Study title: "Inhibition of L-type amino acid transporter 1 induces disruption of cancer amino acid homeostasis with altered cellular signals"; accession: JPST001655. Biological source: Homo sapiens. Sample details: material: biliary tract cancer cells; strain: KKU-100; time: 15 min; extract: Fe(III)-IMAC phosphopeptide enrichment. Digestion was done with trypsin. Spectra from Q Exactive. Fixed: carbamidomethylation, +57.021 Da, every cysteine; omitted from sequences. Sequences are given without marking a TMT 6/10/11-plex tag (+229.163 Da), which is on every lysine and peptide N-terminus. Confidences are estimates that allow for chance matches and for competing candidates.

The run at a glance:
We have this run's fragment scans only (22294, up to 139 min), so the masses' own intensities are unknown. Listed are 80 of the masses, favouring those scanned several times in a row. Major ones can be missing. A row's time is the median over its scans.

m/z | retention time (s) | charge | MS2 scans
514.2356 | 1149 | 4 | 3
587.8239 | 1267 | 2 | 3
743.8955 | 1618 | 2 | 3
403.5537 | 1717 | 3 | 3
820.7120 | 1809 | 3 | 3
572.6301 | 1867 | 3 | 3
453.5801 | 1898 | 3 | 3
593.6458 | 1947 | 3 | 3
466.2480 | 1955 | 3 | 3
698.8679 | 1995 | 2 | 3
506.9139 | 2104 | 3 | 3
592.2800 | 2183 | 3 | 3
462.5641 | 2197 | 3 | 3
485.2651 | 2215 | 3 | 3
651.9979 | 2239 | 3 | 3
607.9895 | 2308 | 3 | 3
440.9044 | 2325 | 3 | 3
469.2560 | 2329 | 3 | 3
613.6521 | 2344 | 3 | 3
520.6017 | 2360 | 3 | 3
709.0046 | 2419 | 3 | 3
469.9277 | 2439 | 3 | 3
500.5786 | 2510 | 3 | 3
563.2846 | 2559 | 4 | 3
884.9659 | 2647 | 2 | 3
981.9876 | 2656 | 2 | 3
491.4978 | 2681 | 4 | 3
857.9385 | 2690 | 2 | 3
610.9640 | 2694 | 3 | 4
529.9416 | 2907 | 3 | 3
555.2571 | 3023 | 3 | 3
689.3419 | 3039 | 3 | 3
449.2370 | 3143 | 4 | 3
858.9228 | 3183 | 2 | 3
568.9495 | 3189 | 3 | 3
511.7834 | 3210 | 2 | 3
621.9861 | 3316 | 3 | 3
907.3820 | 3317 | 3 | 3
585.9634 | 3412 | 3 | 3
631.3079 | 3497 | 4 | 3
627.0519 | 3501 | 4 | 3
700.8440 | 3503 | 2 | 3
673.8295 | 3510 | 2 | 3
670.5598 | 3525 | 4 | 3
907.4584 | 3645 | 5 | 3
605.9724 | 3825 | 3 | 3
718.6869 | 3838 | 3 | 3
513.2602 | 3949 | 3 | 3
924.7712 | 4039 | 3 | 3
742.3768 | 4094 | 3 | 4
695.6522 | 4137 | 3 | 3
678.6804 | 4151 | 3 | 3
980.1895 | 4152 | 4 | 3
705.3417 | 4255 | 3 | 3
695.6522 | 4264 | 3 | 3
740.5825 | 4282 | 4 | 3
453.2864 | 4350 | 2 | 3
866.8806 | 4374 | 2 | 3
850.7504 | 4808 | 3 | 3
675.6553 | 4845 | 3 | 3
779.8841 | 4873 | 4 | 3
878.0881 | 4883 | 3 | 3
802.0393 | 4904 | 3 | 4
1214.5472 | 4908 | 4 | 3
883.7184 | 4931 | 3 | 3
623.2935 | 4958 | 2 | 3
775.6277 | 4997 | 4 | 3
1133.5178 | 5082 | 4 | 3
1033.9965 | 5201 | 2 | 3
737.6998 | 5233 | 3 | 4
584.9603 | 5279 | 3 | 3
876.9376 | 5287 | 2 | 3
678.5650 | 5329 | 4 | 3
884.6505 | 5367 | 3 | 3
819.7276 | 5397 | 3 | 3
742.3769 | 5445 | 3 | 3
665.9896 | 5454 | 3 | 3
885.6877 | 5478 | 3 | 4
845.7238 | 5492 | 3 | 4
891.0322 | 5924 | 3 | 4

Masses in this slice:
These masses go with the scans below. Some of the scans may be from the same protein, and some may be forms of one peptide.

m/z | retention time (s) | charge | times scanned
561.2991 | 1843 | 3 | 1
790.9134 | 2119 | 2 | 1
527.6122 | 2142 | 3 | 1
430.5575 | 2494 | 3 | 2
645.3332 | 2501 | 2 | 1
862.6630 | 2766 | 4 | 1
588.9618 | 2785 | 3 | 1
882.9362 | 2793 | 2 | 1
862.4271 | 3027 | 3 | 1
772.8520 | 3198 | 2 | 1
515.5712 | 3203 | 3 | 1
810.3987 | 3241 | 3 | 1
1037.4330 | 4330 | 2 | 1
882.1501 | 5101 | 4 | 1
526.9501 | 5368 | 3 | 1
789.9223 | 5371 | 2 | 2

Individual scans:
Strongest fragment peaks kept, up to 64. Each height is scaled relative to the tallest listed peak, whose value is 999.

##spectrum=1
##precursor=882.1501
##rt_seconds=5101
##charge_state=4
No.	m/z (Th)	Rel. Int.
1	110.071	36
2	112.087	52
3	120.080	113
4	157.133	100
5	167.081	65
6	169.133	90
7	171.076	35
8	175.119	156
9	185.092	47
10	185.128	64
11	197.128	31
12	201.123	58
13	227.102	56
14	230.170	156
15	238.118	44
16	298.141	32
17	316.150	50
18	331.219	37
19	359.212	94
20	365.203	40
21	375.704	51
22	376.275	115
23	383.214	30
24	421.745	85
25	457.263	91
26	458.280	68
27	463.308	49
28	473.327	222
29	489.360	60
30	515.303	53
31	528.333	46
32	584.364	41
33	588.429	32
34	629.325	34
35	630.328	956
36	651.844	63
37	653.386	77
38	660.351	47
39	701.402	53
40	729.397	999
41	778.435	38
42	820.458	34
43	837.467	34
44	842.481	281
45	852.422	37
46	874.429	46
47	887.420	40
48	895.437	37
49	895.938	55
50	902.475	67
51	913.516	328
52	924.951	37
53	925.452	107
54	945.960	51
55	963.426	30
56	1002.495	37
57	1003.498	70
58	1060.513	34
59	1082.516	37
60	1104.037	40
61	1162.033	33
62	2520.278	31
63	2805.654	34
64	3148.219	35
Rank 1: EVGDVIALS(+79.97)DITSSGAADRS(+79.97)QEPSPVGS(+79.97)RR
ID confidence: 15%
Alternatives: EVGDVIALS(+79.97)DITS(+79.97)SGAADRSQEPSPVGS(+79.97)RR, probability 10%; EVGDVIALS(+79.97)DITSS(+79.97)GAADRSQEPSPVGS(+79.97)RR, probability 10%; EVGDVIALS(+79.97)DIT(+79.97)SSGAADRSQEPSPVGS(+79.97)RR, probability 10%
Positional isomers that this scan does not fully resolve.
Protein: Protein Aster-A (GRAMD1A, Q96CP6), if the peptide is right
Labelled peaks (first sequence):
112.087,Imm-R-NH3
157.133,int. IA-CO
167.081,int. PS-H2O
169.133,int. PV-CO
175.119,y1
185.092,int. PS
185.128,int. IA
197.128,int. PV
227.102,int. EP
230.170,whole tag
331.219,y2
359.212,b1
457.263,y4-H3PO4
458.280,b2
515.303,b3
630.328,b4
653.386,y6-H3PO4
701.402,a5
729.397,b5
837.467,y8-H3PO4
842.481,b6
913.516,b7

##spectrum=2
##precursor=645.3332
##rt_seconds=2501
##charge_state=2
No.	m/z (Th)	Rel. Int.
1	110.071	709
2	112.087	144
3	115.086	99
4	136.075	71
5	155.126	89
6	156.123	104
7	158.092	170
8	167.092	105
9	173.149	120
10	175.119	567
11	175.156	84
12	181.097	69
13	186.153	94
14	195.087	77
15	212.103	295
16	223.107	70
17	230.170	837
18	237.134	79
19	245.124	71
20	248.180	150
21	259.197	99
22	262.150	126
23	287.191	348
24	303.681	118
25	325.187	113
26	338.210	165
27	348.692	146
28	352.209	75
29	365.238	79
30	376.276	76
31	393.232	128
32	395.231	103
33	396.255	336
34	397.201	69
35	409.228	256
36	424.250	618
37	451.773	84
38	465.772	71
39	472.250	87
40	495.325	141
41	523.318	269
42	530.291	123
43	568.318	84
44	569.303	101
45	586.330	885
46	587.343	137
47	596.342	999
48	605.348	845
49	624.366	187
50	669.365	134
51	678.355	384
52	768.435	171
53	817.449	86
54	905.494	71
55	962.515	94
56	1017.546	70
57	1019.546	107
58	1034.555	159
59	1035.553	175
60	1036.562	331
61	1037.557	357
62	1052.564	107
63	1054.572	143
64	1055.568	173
Rank 1: GHVT(+79.97)PNLSR
ID confidence: 99%
Protein: Protein Aster-A (GRAMD1A, Q96CP6)
Labelled peaks:
110.071,Imm-H
112.087,Imm-R-NH3
158.092,y1-NH3
175.119,y1
212.103,int. PN
230.170,whole tag
237.134,int. HV
245.124,y2-NH3
259.197,a1
262.150,y2
287.191,b1
303.681,b4-H3PO4²⁺
325.187,int. PNL
352.209,b5-H3PO4²⁺
396.255,a2
409.228,b6-H3PO4²⁺
424.250,b2
465.772,b7-H3PO4²⁺
472.250,y4-NH3
495.325,a3
523.318,b3
568.318,y5-H2O
569.303,y5-NH3
586.330,y5
596.342,p-H3PO4²⁺
669.365,y6-H3PO4
768.435,y7-H3PO4
817.449,b6-H3PO4
905.494,y8-H3PO4

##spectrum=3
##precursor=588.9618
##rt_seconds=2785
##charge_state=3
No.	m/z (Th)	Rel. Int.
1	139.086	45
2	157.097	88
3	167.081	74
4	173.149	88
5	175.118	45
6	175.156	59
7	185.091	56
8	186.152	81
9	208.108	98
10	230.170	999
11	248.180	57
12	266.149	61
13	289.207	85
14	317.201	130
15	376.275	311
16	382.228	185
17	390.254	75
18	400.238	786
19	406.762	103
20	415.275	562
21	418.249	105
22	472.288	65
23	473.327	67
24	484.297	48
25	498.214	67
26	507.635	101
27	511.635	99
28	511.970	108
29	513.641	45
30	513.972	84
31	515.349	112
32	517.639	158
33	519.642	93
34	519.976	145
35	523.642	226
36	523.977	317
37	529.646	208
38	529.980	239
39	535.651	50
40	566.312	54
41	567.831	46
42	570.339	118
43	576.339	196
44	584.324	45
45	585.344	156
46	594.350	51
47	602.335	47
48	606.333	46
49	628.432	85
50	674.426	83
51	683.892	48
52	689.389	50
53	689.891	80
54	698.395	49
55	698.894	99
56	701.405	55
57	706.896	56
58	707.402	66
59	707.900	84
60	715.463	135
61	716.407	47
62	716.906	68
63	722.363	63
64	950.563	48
Rank 1: ST(+79.97)PSSS(+79.97)PSLRK
ID confidence: 65%
Alternatives: ST(+79.97)PSS(+79.97)SPSLRK, probability 15%; STPSS(+79.97)S(+79.97)PSLRK, probability 10%
Positional isomers that this scan does not fully resolve.
Protein: Protein Aster-A (GRAMD1A, Q96CP6)
Labelled peaks (first sequence):
230.170,whole tag
289.207,a1
317.201,b1
376.275,y1
400.238,b2-H3PO4
406.762,y5-NH3²⁺
415.275,y5²⁺
498.214,b2
515.349,y2-NH3
584.324,b4-H3PO4
585.344,y9-H3PO4²⁺
628.432,y3-NH3
715.463,y4-NH3

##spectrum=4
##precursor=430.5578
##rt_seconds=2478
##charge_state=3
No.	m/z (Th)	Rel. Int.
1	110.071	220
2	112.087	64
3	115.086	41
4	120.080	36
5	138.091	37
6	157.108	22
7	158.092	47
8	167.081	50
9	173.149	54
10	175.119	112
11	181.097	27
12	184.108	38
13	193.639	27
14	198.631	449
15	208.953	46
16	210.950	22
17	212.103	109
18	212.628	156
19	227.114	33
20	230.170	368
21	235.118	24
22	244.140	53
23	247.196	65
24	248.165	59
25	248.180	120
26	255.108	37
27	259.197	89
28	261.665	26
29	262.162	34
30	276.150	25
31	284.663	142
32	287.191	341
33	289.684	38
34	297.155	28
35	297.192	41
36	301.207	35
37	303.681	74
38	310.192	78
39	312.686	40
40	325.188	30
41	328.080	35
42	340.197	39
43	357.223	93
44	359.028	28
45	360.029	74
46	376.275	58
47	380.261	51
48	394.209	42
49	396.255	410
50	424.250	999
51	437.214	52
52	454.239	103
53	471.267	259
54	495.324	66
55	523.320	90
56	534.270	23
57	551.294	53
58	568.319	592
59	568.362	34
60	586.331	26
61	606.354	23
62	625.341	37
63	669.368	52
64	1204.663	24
The same neutral mass as scan 2, in a different charge state and at about the same time. A modification may sit on another residue here, which would move the fragments between the two sites. Shared peaks include that scan's b1, b2, b3 and y1.
Rank 1: GHVTPNLS(+79.97)R
ID confidence: 99%
Protein: Protein Aster-A (GRAMD1A, Q96CP6)
Labelled peaks:
110.071,Imm-H
112.087,Imm-R-NH3
157.108,y1-H2O
158.092,y1-NH3
175.119,y1
184.108,int. PN-CO
212.103,int. PN
212.628,b2²⁺
230.170,whole tag
244.140,y2-H3PO4
259.197,a1
262.162,b3²⁺
284.663,y5-H3PO4²⁺
287.191,b1
303.681,b4-H2O²⁺
312.686,b4²⁺
325.188,int. PNL
357.223,y3-H3PO4
396.255,a2
424.250,b2
471.267,y4-H3PO4
495.324,a3
523.320,b3
568.319,y5-H3PO4
606.354,b4-H2O
669.368,y6-H3PO4

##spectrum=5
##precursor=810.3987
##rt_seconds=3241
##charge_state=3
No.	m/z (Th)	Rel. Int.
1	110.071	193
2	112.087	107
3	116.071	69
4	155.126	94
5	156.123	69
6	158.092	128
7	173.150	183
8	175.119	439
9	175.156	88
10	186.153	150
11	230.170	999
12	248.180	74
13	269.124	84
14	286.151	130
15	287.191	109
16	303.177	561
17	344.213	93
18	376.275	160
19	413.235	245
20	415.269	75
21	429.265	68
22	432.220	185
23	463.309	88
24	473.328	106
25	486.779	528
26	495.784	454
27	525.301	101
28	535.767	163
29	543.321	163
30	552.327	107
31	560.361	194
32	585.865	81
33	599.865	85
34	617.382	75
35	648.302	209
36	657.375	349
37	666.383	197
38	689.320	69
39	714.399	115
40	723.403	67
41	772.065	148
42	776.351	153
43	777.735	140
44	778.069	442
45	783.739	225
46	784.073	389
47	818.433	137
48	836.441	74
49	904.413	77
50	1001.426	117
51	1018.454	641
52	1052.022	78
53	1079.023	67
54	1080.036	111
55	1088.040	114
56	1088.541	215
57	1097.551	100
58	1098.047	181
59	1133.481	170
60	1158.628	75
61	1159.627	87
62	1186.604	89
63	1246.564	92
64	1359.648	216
Rank 1: GGS(+79.97)SKDLLDNQSQEEQR
ID confidence: 90%
Alternatives: GGSS(+79.97)KDLLDNQSQEEQR, probability 10%
Positional isomers that this scan does not fully resolve.
Protein: Eukaryotic translation initiation factor 4 gamma 3 (EIF4G3, O43432)
Labelled peaks (first sequence):
112.087,Imm-R-NH3
158.092,y1-NH3
175.119,y1
230.170,whole tag
286.151,y2-NH3
287.191,b1
303.177,y2
344.213,b2
413.235,b3-H3PO4
429.265,b5-H3PO4²⁺
432.220,y3
486.779,b6-H3PO4²⁺
535.767,b6²⁺
543.321,b7-H3PO4²⁺
599.865,b8-H3PO4²⁺
657.375,b9-H3PO4²⁺
689.320,y5
714.399,b10-H3PO4²⁺
776.351,y6
777.735,p-H3PO4³⁺
904.413,y7
1001.426,y8-NH3
1018.454,y8
1133.481,y9
1246.564,y10
1359.648,y11

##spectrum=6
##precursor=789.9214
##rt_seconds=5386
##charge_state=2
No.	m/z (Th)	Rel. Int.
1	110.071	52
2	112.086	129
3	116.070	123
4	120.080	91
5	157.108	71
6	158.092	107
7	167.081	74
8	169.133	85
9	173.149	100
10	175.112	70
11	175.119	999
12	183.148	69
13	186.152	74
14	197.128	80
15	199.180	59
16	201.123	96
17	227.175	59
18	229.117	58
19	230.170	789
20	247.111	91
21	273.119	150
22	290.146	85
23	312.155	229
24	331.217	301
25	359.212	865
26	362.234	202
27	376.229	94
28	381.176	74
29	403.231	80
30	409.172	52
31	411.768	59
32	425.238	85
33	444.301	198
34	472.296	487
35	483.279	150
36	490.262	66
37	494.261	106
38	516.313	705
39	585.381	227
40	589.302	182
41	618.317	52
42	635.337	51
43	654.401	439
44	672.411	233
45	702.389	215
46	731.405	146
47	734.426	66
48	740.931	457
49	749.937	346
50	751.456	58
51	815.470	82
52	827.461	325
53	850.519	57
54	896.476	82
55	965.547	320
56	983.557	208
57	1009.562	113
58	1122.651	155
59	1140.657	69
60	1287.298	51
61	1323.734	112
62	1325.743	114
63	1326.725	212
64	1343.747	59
Rank 1: EILS(+79.97)PVDIIDR
ID confidence: 99%
Protein: Phospholipid phosphatase 3 (PLPP3, O14495)
Labelled peaks:
112.086,Imm-R-NH3
157.108,y1-H2O
158.092,y1-NH3
169.133,int. PV-CO
175.119,y1
197.128,int. PV
199.180,int. IL-CO
201.123,int. DI-CO
227.175,int. IL
229.117,int. DI
230.170,whole tag
273.119,y2-NH3
290.146,y2
312.155,int. PVD
331.217,a1
359.212,b1
403.231,y3
425.238,int. PVDI
444.301,a2
472.296,b2
516.313,y4
585.381,b3
654.401,b4-H3PO4
740.931,p-H3PO4²⁺
751.456,b5-H3PO4
827.461,y7
850.519,b6-H3PO4
896.476,y8-H3PO4
965.547,b7-H3PO4
1009.562,y9-H3PO4
1122.651,y10-H3PO4

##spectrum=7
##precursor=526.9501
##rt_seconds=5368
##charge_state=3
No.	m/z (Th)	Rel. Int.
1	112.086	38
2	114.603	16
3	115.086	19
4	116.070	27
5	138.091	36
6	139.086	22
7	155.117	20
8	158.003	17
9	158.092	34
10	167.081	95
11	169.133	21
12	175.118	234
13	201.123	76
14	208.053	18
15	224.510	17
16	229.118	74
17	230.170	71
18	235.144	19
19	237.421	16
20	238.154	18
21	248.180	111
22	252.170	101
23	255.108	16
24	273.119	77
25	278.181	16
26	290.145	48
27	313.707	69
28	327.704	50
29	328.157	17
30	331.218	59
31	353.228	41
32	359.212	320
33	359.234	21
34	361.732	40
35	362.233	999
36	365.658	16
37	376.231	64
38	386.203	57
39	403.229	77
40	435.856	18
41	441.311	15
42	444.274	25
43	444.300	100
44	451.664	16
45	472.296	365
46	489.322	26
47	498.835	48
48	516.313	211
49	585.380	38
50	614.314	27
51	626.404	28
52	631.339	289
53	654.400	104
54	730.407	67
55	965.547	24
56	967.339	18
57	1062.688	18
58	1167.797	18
Same neutral mass as scan 6, in a different charge state and at about the same time. The peaks in common include scan 6's b1, b2, b3, y1, y2, y3 and y4.
Rank 1: EILS(+79.97)PVDIIDR
ID confidence: 99%
Protein: Phospholipid phosphatase 3 (PLPP3, O14495)
Labelled peaks:
112.086,Imm-R-NH3
158.092,y1-NH3
175.118,y1
201.123,int. DI-CO
229.118,int. DI
230.170,whole tag
273.119,y2-NH3
290.145,y2
331.218,a1
359.212,b1
386.203,y3-NH3
403.229,y3
444.300,a2
472.296,b2
516.313,y4
585.380,b3
614.314,y5-NH3
631.339,y5
654.400,b4-H3PO4
730.407,y6
965.547,b7-H3PO4

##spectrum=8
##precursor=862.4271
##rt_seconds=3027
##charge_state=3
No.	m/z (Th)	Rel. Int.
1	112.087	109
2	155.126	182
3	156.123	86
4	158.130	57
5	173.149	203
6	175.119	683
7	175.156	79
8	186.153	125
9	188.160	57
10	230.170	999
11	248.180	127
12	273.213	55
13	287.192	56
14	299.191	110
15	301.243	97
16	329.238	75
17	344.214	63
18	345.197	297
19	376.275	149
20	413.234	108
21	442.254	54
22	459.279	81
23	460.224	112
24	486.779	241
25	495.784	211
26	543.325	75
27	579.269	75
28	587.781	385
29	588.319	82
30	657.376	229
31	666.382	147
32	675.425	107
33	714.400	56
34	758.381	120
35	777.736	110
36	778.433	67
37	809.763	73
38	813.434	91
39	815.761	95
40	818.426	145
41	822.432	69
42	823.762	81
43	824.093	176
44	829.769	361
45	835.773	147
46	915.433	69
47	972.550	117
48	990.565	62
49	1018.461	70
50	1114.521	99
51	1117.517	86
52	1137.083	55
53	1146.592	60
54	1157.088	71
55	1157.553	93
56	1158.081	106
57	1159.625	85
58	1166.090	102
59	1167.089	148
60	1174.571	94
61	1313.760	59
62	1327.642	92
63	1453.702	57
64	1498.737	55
Relative to scan 5, the neutral mass is about 156.09 Da heavier. Recurring here: scan 5's b1, b2 and y1. Moved by the same mass: scan 5's y3 to 588.319 (y4 here).
Rank 1: GGS(+79.97)SKDLLDNQSQEEQRR
ID confidence: 85%
Alternatives: GGSS(+79.97)KDLLDNQSQEEQRR, probability 10%
Positional isomers that this scan does not fully resolve.
Protein: Eukaryotic translation initiation factor 4 gamma 3 (EIF4G3, O43432)
Labelled peaks (first sequence):
112.087,Imm-R-NH3
175.119,y1
230.170,whole tag
287.192,b1
344.214,b2
413.234,b3-H3PO4
442.254,y3-NH3
459.279,y3
486.779,b6-H3PO4²⁺
543.325,b7-H3PO4²⁺
579.269,y9-NH3²⁺
587.781,y9²⁺
588.319,y4
657.376,b9-H3PO4²⁺
714.400,b10-H3PO4²⁺
758.381,y12²⁺
778.433,b11-H3PO4²⁺
829.769,p-H3PO4³⁺
915.433,y7-NH3
972.550,b6-H3PO4
1157.088,b17-H3PO4²⁺
1174.571,y9
1313.760,b9-H3PO4
1498.737,y12-NH3

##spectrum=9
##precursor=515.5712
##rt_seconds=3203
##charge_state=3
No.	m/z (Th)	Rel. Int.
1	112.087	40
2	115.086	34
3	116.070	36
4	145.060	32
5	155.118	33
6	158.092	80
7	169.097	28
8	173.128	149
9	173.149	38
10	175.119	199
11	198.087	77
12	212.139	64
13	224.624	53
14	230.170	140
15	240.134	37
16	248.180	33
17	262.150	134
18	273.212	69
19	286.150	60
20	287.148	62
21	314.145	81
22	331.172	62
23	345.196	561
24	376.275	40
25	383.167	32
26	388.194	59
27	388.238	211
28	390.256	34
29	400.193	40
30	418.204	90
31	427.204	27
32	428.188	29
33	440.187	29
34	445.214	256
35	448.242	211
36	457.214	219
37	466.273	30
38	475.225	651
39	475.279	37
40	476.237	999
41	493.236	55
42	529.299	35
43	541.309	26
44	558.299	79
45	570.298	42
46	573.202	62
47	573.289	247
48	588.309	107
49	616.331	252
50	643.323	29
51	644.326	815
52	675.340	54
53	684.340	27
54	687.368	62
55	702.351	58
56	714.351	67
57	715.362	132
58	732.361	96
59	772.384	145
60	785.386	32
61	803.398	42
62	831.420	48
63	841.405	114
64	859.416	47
Rank 1: DMPAAGSLGSS(+79.97)SR
ID confidence: 80%
Alternatives: DMPAAGSLGS(+79.97)SSR, probability 10%; DMPAAGSLGSSS(+79.97)R, probability 10%
Positional isomers that this scan does not fully resolve.
Protein: Protocadherin Fat 1 (FAT1, Q14517)
Labelled peaks (first sequence):
112.087,Imm-R-NH3
145.060,int. GS
158.092,y1-NH3
169.097,int. PA
175.119,y1
230.170,whole tag
240.134,int. PAA
262.150,y2
331.172,y3-H3PO4
345.196,b1
418.204,y4-H3PO4
448.242,a2
475.225,y5-H3PO4
476.237,b2
573.202,y5
573.289,b3
588.309,y6-H3PO4
616.331,a4
644.326,b4
675.340,y7-H3PO4
687.368,a5
715.362,b5
732.361,y8-H3PO4
772.384,b6
803.398,y9-H3PO4
831.420,a7
841.405,b7-H2O
859.416,b7

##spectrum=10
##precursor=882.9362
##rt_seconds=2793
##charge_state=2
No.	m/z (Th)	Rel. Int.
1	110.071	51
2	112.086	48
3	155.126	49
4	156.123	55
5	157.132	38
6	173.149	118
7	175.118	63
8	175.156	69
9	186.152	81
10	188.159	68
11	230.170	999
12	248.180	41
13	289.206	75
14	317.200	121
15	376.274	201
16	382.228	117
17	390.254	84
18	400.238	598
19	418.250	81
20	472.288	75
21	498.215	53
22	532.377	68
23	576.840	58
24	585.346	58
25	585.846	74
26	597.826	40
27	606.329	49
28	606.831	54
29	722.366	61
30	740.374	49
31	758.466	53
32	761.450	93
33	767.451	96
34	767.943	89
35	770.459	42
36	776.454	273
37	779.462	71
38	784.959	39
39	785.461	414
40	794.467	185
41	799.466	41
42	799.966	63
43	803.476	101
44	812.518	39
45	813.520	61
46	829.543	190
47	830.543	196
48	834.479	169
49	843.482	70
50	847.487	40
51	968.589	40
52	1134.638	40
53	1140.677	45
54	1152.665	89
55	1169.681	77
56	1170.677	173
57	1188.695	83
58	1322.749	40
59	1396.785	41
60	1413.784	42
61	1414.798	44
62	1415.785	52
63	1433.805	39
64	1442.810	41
Rank 1: ST(+79.97)PSSS(+79.97)PSLRK
ID confidence: 45%
Alternatives: ST(+79.97)PS(+79.97)SSPSLRK, probability 35%; ST(+79.97)PSS(+79.97)SPSLRK, probability 20%
Positional isomers that this scan does not fully resolve.
Protein: Protein Aster-A (GRAMD1A, Q96CP6)
Labelled peaks (first sequence):
112.086,Imm-R-NH3
230.170,whole tag
289.206,a1
317.200,b1
376.274,y1
400.238,b2-H3PO4
498.215,b2
532.377,y2
585.346,y9-H3PO4²⁺
585.846,y9-H3PO4²⁺ M+1
812.518,y5-NH3
829.543,y5
830.543,y5 M+1
1169.681,y9-H3PO4

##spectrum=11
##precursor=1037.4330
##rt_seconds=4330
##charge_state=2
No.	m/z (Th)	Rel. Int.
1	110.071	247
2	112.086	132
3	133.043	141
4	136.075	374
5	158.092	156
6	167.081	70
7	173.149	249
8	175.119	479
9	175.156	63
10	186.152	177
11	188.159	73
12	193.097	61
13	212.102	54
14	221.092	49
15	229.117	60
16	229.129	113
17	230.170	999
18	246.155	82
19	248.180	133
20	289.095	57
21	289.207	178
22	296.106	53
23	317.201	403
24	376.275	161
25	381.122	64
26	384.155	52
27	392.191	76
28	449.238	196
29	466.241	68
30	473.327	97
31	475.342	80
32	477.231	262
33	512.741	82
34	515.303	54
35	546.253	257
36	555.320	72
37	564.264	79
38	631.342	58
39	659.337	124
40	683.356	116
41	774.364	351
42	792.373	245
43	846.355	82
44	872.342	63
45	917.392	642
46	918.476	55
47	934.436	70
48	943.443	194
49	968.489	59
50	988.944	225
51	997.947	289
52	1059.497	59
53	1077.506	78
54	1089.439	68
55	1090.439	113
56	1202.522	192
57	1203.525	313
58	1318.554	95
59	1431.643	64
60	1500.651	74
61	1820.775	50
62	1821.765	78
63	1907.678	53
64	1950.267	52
Rank 1: SCS(+79.97)LDLGDAGCYGYAR
ID confidence: 99%
Protein: Leucine-rich repeat and fibronectin type-III domain-containing protein 4 (LRFN4, Q6PJG9)
Labelled peaks:
112.086,Imm-R-NH3
133.043,Imm-C(cam)
136.075,Imm-Y
158.092,y1-NH3
175.119,y1
193.097,int. YG-CO
221.092,int. YG
229.117,int. LD
229.129,y2-NH3
230.170,whole tag
246.155,y2
289.095,int. AGC
289.207,a1
317.201,b1
381.122,int. GCY
384.155,int. YGY
392.191,y3-NH3
449.238,a2
466.241,y4
477.231,b2
546.253,b3-H3PO4
659.337,b4-H3PO4
774.364,b5-H3PO4
846.355,y7
872.342,b5
917.392,y8
1059.497,b8-H3PO4
1089.439,y10
1202.522,y11

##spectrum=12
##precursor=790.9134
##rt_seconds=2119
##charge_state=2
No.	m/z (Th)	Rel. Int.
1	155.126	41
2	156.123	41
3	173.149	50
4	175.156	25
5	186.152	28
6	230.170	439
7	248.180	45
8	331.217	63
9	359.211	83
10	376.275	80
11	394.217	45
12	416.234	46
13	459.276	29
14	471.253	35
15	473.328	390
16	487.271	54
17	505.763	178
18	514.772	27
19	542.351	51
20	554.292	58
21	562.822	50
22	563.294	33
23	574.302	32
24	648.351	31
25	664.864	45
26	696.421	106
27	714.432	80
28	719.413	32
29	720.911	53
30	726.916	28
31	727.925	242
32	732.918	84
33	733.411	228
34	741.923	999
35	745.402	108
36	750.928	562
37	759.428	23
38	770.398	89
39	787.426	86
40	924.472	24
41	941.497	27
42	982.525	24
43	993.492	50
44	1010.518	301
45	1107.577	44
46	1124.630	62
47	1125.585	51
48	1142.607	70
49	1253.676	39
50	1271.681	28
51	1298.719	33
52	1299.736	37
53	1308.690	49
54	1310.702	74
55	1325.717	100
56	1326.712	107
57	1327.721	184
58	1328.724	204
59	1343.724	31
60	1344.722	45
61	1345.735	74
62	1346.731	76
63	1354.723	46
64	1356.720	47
Rank 1: EGASGRPGS(+79.97)PK
ID confidence: 99%
Protein: TNFAIP3-interacting protein 1 (TNIP1, Q15025)
Labelled peaks:
230.170,whole tag
331.217,a1
359.211,b1
376.275,y1
394.217,b6²⁺
416.234,b2
459.276,a3
471.253,b8²⁺
473.328,y2
487.271,b3
505.763,b9-H3PO4²⁺
542.351,y3-H3PO4
554.292,b10-H3PO4²⁺
562.822,y10-H3PO4²⁺
574.302,b4
696.421,y5-H3PO4
741.923,p-H3PO4²⁺
759.428,a6
770.398,b6-NH3
787.426,b6
924.472,b8-NH3
941.497,b8
1010.518,b9-H3PO4
1107.577,b10-H3PO4
1124.630,y10-H3PO4

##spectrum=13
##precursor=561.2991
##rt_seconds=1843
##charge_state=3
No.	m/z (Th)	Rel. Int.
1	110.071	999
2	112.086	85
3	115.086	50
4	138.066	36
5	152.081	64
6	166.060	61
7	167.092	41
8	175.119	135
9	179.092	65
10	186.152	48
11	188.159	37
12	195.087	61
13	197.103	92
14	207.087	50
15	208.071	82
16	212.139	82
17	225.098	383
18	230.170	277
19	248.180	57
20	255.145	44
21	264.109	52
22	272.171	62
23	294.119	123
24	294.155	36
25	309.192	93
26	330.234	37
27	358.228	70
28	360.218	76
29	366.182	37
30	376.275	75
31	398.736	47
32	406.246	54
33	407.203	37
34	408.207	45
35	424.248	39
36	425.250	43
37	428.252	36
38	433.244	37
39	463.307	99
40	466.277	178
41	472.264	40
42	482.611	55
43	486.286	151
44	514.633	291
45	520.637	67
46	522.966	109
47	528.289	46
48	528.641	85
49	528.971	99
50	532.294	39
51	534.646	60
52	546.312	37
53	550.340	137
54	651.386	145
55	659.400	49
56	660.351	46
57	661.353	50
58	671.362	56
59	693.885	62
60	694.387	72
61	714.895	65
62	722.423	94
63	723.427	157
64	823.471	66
Rank 1: no reliable match

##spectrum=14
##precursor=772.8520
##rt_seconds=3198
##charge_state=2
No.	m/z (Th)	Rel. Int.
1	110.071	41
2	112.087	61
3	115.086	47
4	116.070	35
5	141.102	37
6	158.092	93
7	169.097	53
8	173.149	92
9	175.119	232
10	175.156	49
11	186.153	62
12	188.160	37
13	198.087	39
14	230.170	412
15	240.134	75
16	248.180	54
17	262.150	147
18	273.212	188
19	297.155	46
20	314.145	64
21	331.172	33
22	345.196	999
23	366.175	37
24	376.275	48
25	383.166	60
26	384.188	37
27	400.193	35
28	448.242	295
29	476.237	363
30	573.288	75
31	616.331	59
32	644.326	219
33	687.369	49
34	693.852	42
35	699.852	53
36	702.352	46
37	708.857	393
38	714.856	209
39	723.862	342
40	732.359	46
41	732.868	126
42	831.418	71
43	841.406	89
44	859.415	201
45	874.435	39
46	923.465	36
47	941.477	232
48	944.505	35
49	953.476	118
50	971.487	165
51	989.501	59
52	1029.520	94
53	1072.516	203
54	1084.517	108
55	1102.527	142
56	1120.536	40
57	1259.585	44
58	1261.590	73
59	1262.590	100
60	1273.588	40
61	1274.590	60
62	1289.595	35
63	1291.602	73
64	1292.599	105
Rank 1: DMPAAGSLGSS(+79.97)SR
ID confidence: 80%
Alternatives: DMPAAGSLGS(+79.97)SSR, probability 10%; DMPAAGSLGSSS(+79.97)R, probability 5%
Positional isomers that this scan does not fully resolve.
Protein: Protocadherin Fat 1 (FAT1, Q14517)
Labelled peaks (first sequence):
112.087,Imm-R-NH3
141.102,int. PA-CO
158.092,y1-NH3
169.097,int. PA
175.119,y1
230.170,whole tag
240.134,int. PAA
262.150,y2
297.155,int. PAAG
331.172,y3-H3PO4
345.196,b1
384.188,int. PAAGS
448.242,a2
476.237,b2
573.288,b3
616.331,a4
644.326,b4
723.862,p-H3PO4²⁺
732.359,y8-H3PO4
831.418,a7
841.406,b7-H2O
859.415,b7
874.435,y10-H3PO4
971.487,y11-H3PO4
1029.520,b9
1102.527,y12-H3PO4

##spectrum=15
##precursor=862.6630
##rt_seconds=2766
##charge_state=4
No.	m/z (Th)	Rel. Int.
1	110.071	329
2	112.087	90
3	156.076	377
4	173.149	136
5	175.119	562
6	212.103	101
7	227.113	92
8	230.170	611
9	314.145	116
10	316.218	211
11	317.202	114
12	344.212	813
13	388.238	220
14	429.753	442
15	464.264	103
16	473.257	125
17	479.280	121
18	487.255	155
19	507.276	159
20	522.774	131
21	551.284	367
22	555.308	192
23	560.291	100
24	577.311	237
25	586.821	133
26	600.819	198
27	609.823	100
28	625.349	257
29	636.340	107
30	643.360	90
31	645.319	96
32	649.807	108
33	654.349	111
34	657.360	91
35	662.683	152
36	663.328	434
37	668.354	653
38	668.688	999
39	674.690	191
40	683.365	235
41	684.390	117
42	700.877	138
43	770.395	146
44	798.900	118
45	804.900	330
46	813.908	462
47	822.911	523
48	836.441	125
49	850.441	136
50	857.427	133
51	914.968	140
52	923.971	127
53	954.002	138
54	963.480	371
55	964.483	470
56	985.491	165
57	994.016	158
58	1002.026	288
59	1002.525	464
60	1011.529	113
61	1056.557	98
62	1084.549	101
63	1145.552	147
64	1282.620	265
Rank 1: NPNQSSQVM(+15.99)DPPTARPTEPES(+79.97)PKNDR at M+1
ID confidence: 95%
Protein: TNFAIP3-interacting protein 1 (TNIP1, Q15025)
Labelled peaks:
112.087,Imm-R-NH3
175.119,y1
230.170,whole tag
316.218,a1
344.212,b1
429.753,y5²⁺
464.264,y6-H3PO4²⁺
555.308,b3
577.311,y8-H3PO4²⁺
683.365,b4
684.390,int. PKND
770.395,b5
857.427,b6
985.491,b7
1002.026,y16-H3PO4²⁺
1002.525,y16-H3PO4²⁺ M+1
1056.557,y7-H3PO4
1084.549,b8
1282.620,b10-CH4SO

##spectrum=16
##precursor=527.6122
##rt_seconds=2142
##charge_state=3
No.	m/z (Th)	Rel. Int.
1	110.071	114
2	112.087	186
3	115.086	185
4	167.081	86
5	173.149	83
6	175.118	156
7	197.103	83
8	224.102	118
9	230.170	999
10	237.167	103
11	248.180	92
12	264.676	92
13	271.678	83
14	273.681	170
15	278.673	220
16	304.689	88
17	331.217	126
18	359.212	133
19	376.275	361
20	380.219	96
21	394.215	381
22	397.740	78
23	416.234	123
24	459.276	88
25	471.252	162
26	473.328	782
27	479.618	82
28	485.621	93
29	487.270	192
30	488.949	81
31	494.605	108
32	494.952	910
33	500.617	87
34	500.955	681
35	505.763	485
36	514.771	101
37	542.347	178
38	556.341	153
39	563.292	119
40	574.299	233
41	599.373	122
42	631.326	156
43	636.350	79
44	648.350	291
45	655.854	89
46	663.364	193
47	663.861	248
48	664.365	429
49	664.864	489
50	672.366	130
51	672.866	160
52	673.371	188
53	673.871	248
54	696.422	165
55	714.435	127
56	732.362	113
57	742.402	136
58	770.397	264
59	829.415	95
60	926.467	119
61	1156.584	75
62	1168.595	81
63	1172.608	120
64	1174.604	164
Same neutral mass as scan 12, at another charge and at about the same time. Recurring here: scan 12's b1, b2, b3, b4, b6²⁺, b8²⁺, y1 and y2.
Rank 1: EGASGRPGS(+79.97)PK
ID confidence: 99%
Protein: TNFAIP3-interacting protein 1 (TNIP1, Q15025)
Labelled peaks:
112.087,Imm-R-NH3
230.170,whole tag
237.167,y2²⁺
271.678,y3-H3PO4²⁺
331.217,a1
359.212,b1
376.275,y1
394.215,b6²⁺
416.234,b2
459.276,a3
471.252,b8²⁺
473.328,y2
487.270,b3
494.952,p-H3PO4³⁺
505.763,b9-H3PO4²⁺
542.347,y3-H3PO4
574.299,b4
599.373,y4-H3PO4
631.326,b5
696.422,y5-H3PO4
770.397,b6-NH3

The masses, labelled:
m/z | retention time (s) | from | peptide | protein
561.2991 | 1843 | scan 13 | unassigned | -
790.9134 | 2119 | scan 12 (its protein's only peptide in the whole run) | EGASGRPGS(+79.97)PK | TNIP1 (rests on one peptide)
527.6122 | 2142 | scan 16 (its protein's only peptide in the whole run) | EGASGRPGS(+79.97)PK | TNIP1 (rests on one peptide)
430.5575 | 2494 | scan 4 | GHVTPNLS(+79.97)R | GRAMD1A
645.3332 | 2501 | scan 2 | GHVT(+79.97)PNLSR | GRAMD1A
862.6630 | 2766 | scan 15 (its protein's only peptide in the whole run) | NPNQSSQVM(+15.99)DPPTARPTEPES(+79.97)PKNDR at M+1 | TNIP1 (rests on one peptide)
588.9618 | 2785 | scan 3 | ST(+79.97)PSSS(+79.97)PSLRK (site uncertain) | GRAMD1A
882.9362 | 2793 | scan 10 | ST(+79.97)PSSS(+79.97)PSLRK (site uncertain) | GRAMD1A
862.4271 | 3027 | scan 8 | GGS(+79.97)SKDLLDNQSQEEQRR (site uncertain) | EIF4G3
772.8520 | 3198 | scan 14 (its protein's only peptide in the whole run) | DMPAAGSLGSS(+79.97)SR (site uncertain) | FAT1 (rests on one peptide)
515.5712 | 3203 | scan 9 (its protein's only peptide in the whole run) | DMPAAGSLGSS(+79.97)SR (site uncertain) | FAT1 (rests on one peptide)
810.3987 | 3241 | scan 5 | GGS(+79.97)SKDLLDNQSQEEQR (site uncertain) | EIF4G3
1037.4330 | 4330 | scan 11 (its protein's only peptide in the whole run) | SCS(+79.97)LDLGDAGCYGYAR | LRFN4 (rests on one peptide)
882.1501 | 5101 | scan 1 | EVGDVIALS(+79.97)DITSSGAADRS(+79.97)QEPSPVGS(+79.97)RR (only a guess) | GRAMD1A, if the peptide is right
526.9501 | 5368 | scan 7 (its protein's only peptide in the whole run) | EILS(+79.97)PVDIIDR | PLPP3 (rests on one peptide)
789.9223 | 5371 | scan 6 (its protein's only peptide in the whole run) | EILS(+79.97)PVDIIDR | PLPP3 (rests on one peptide)

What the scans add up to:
- Scans 2, 3, 4 and 10: 2 peptides of Protein Aster-A (GRAMD1A, Q96CP6). These scans cover residues 11-21 and 274-282 of its 724 residues. Scan 1 may belong here too.
- Scans 5 and 8: 2 peptides of Eukaryotic translation initiation factor 4 gamma 3 (EIF4G3, O43432). These scans cover residues 1154-1171 of its 1585 residues.
- Scans 12, 15 and 16: 2 peptides of TNFAIP3-interacting protein 1 (TNIP1, Q15025). These scans cover residues 258-268 and 607-632 of its 636 residues.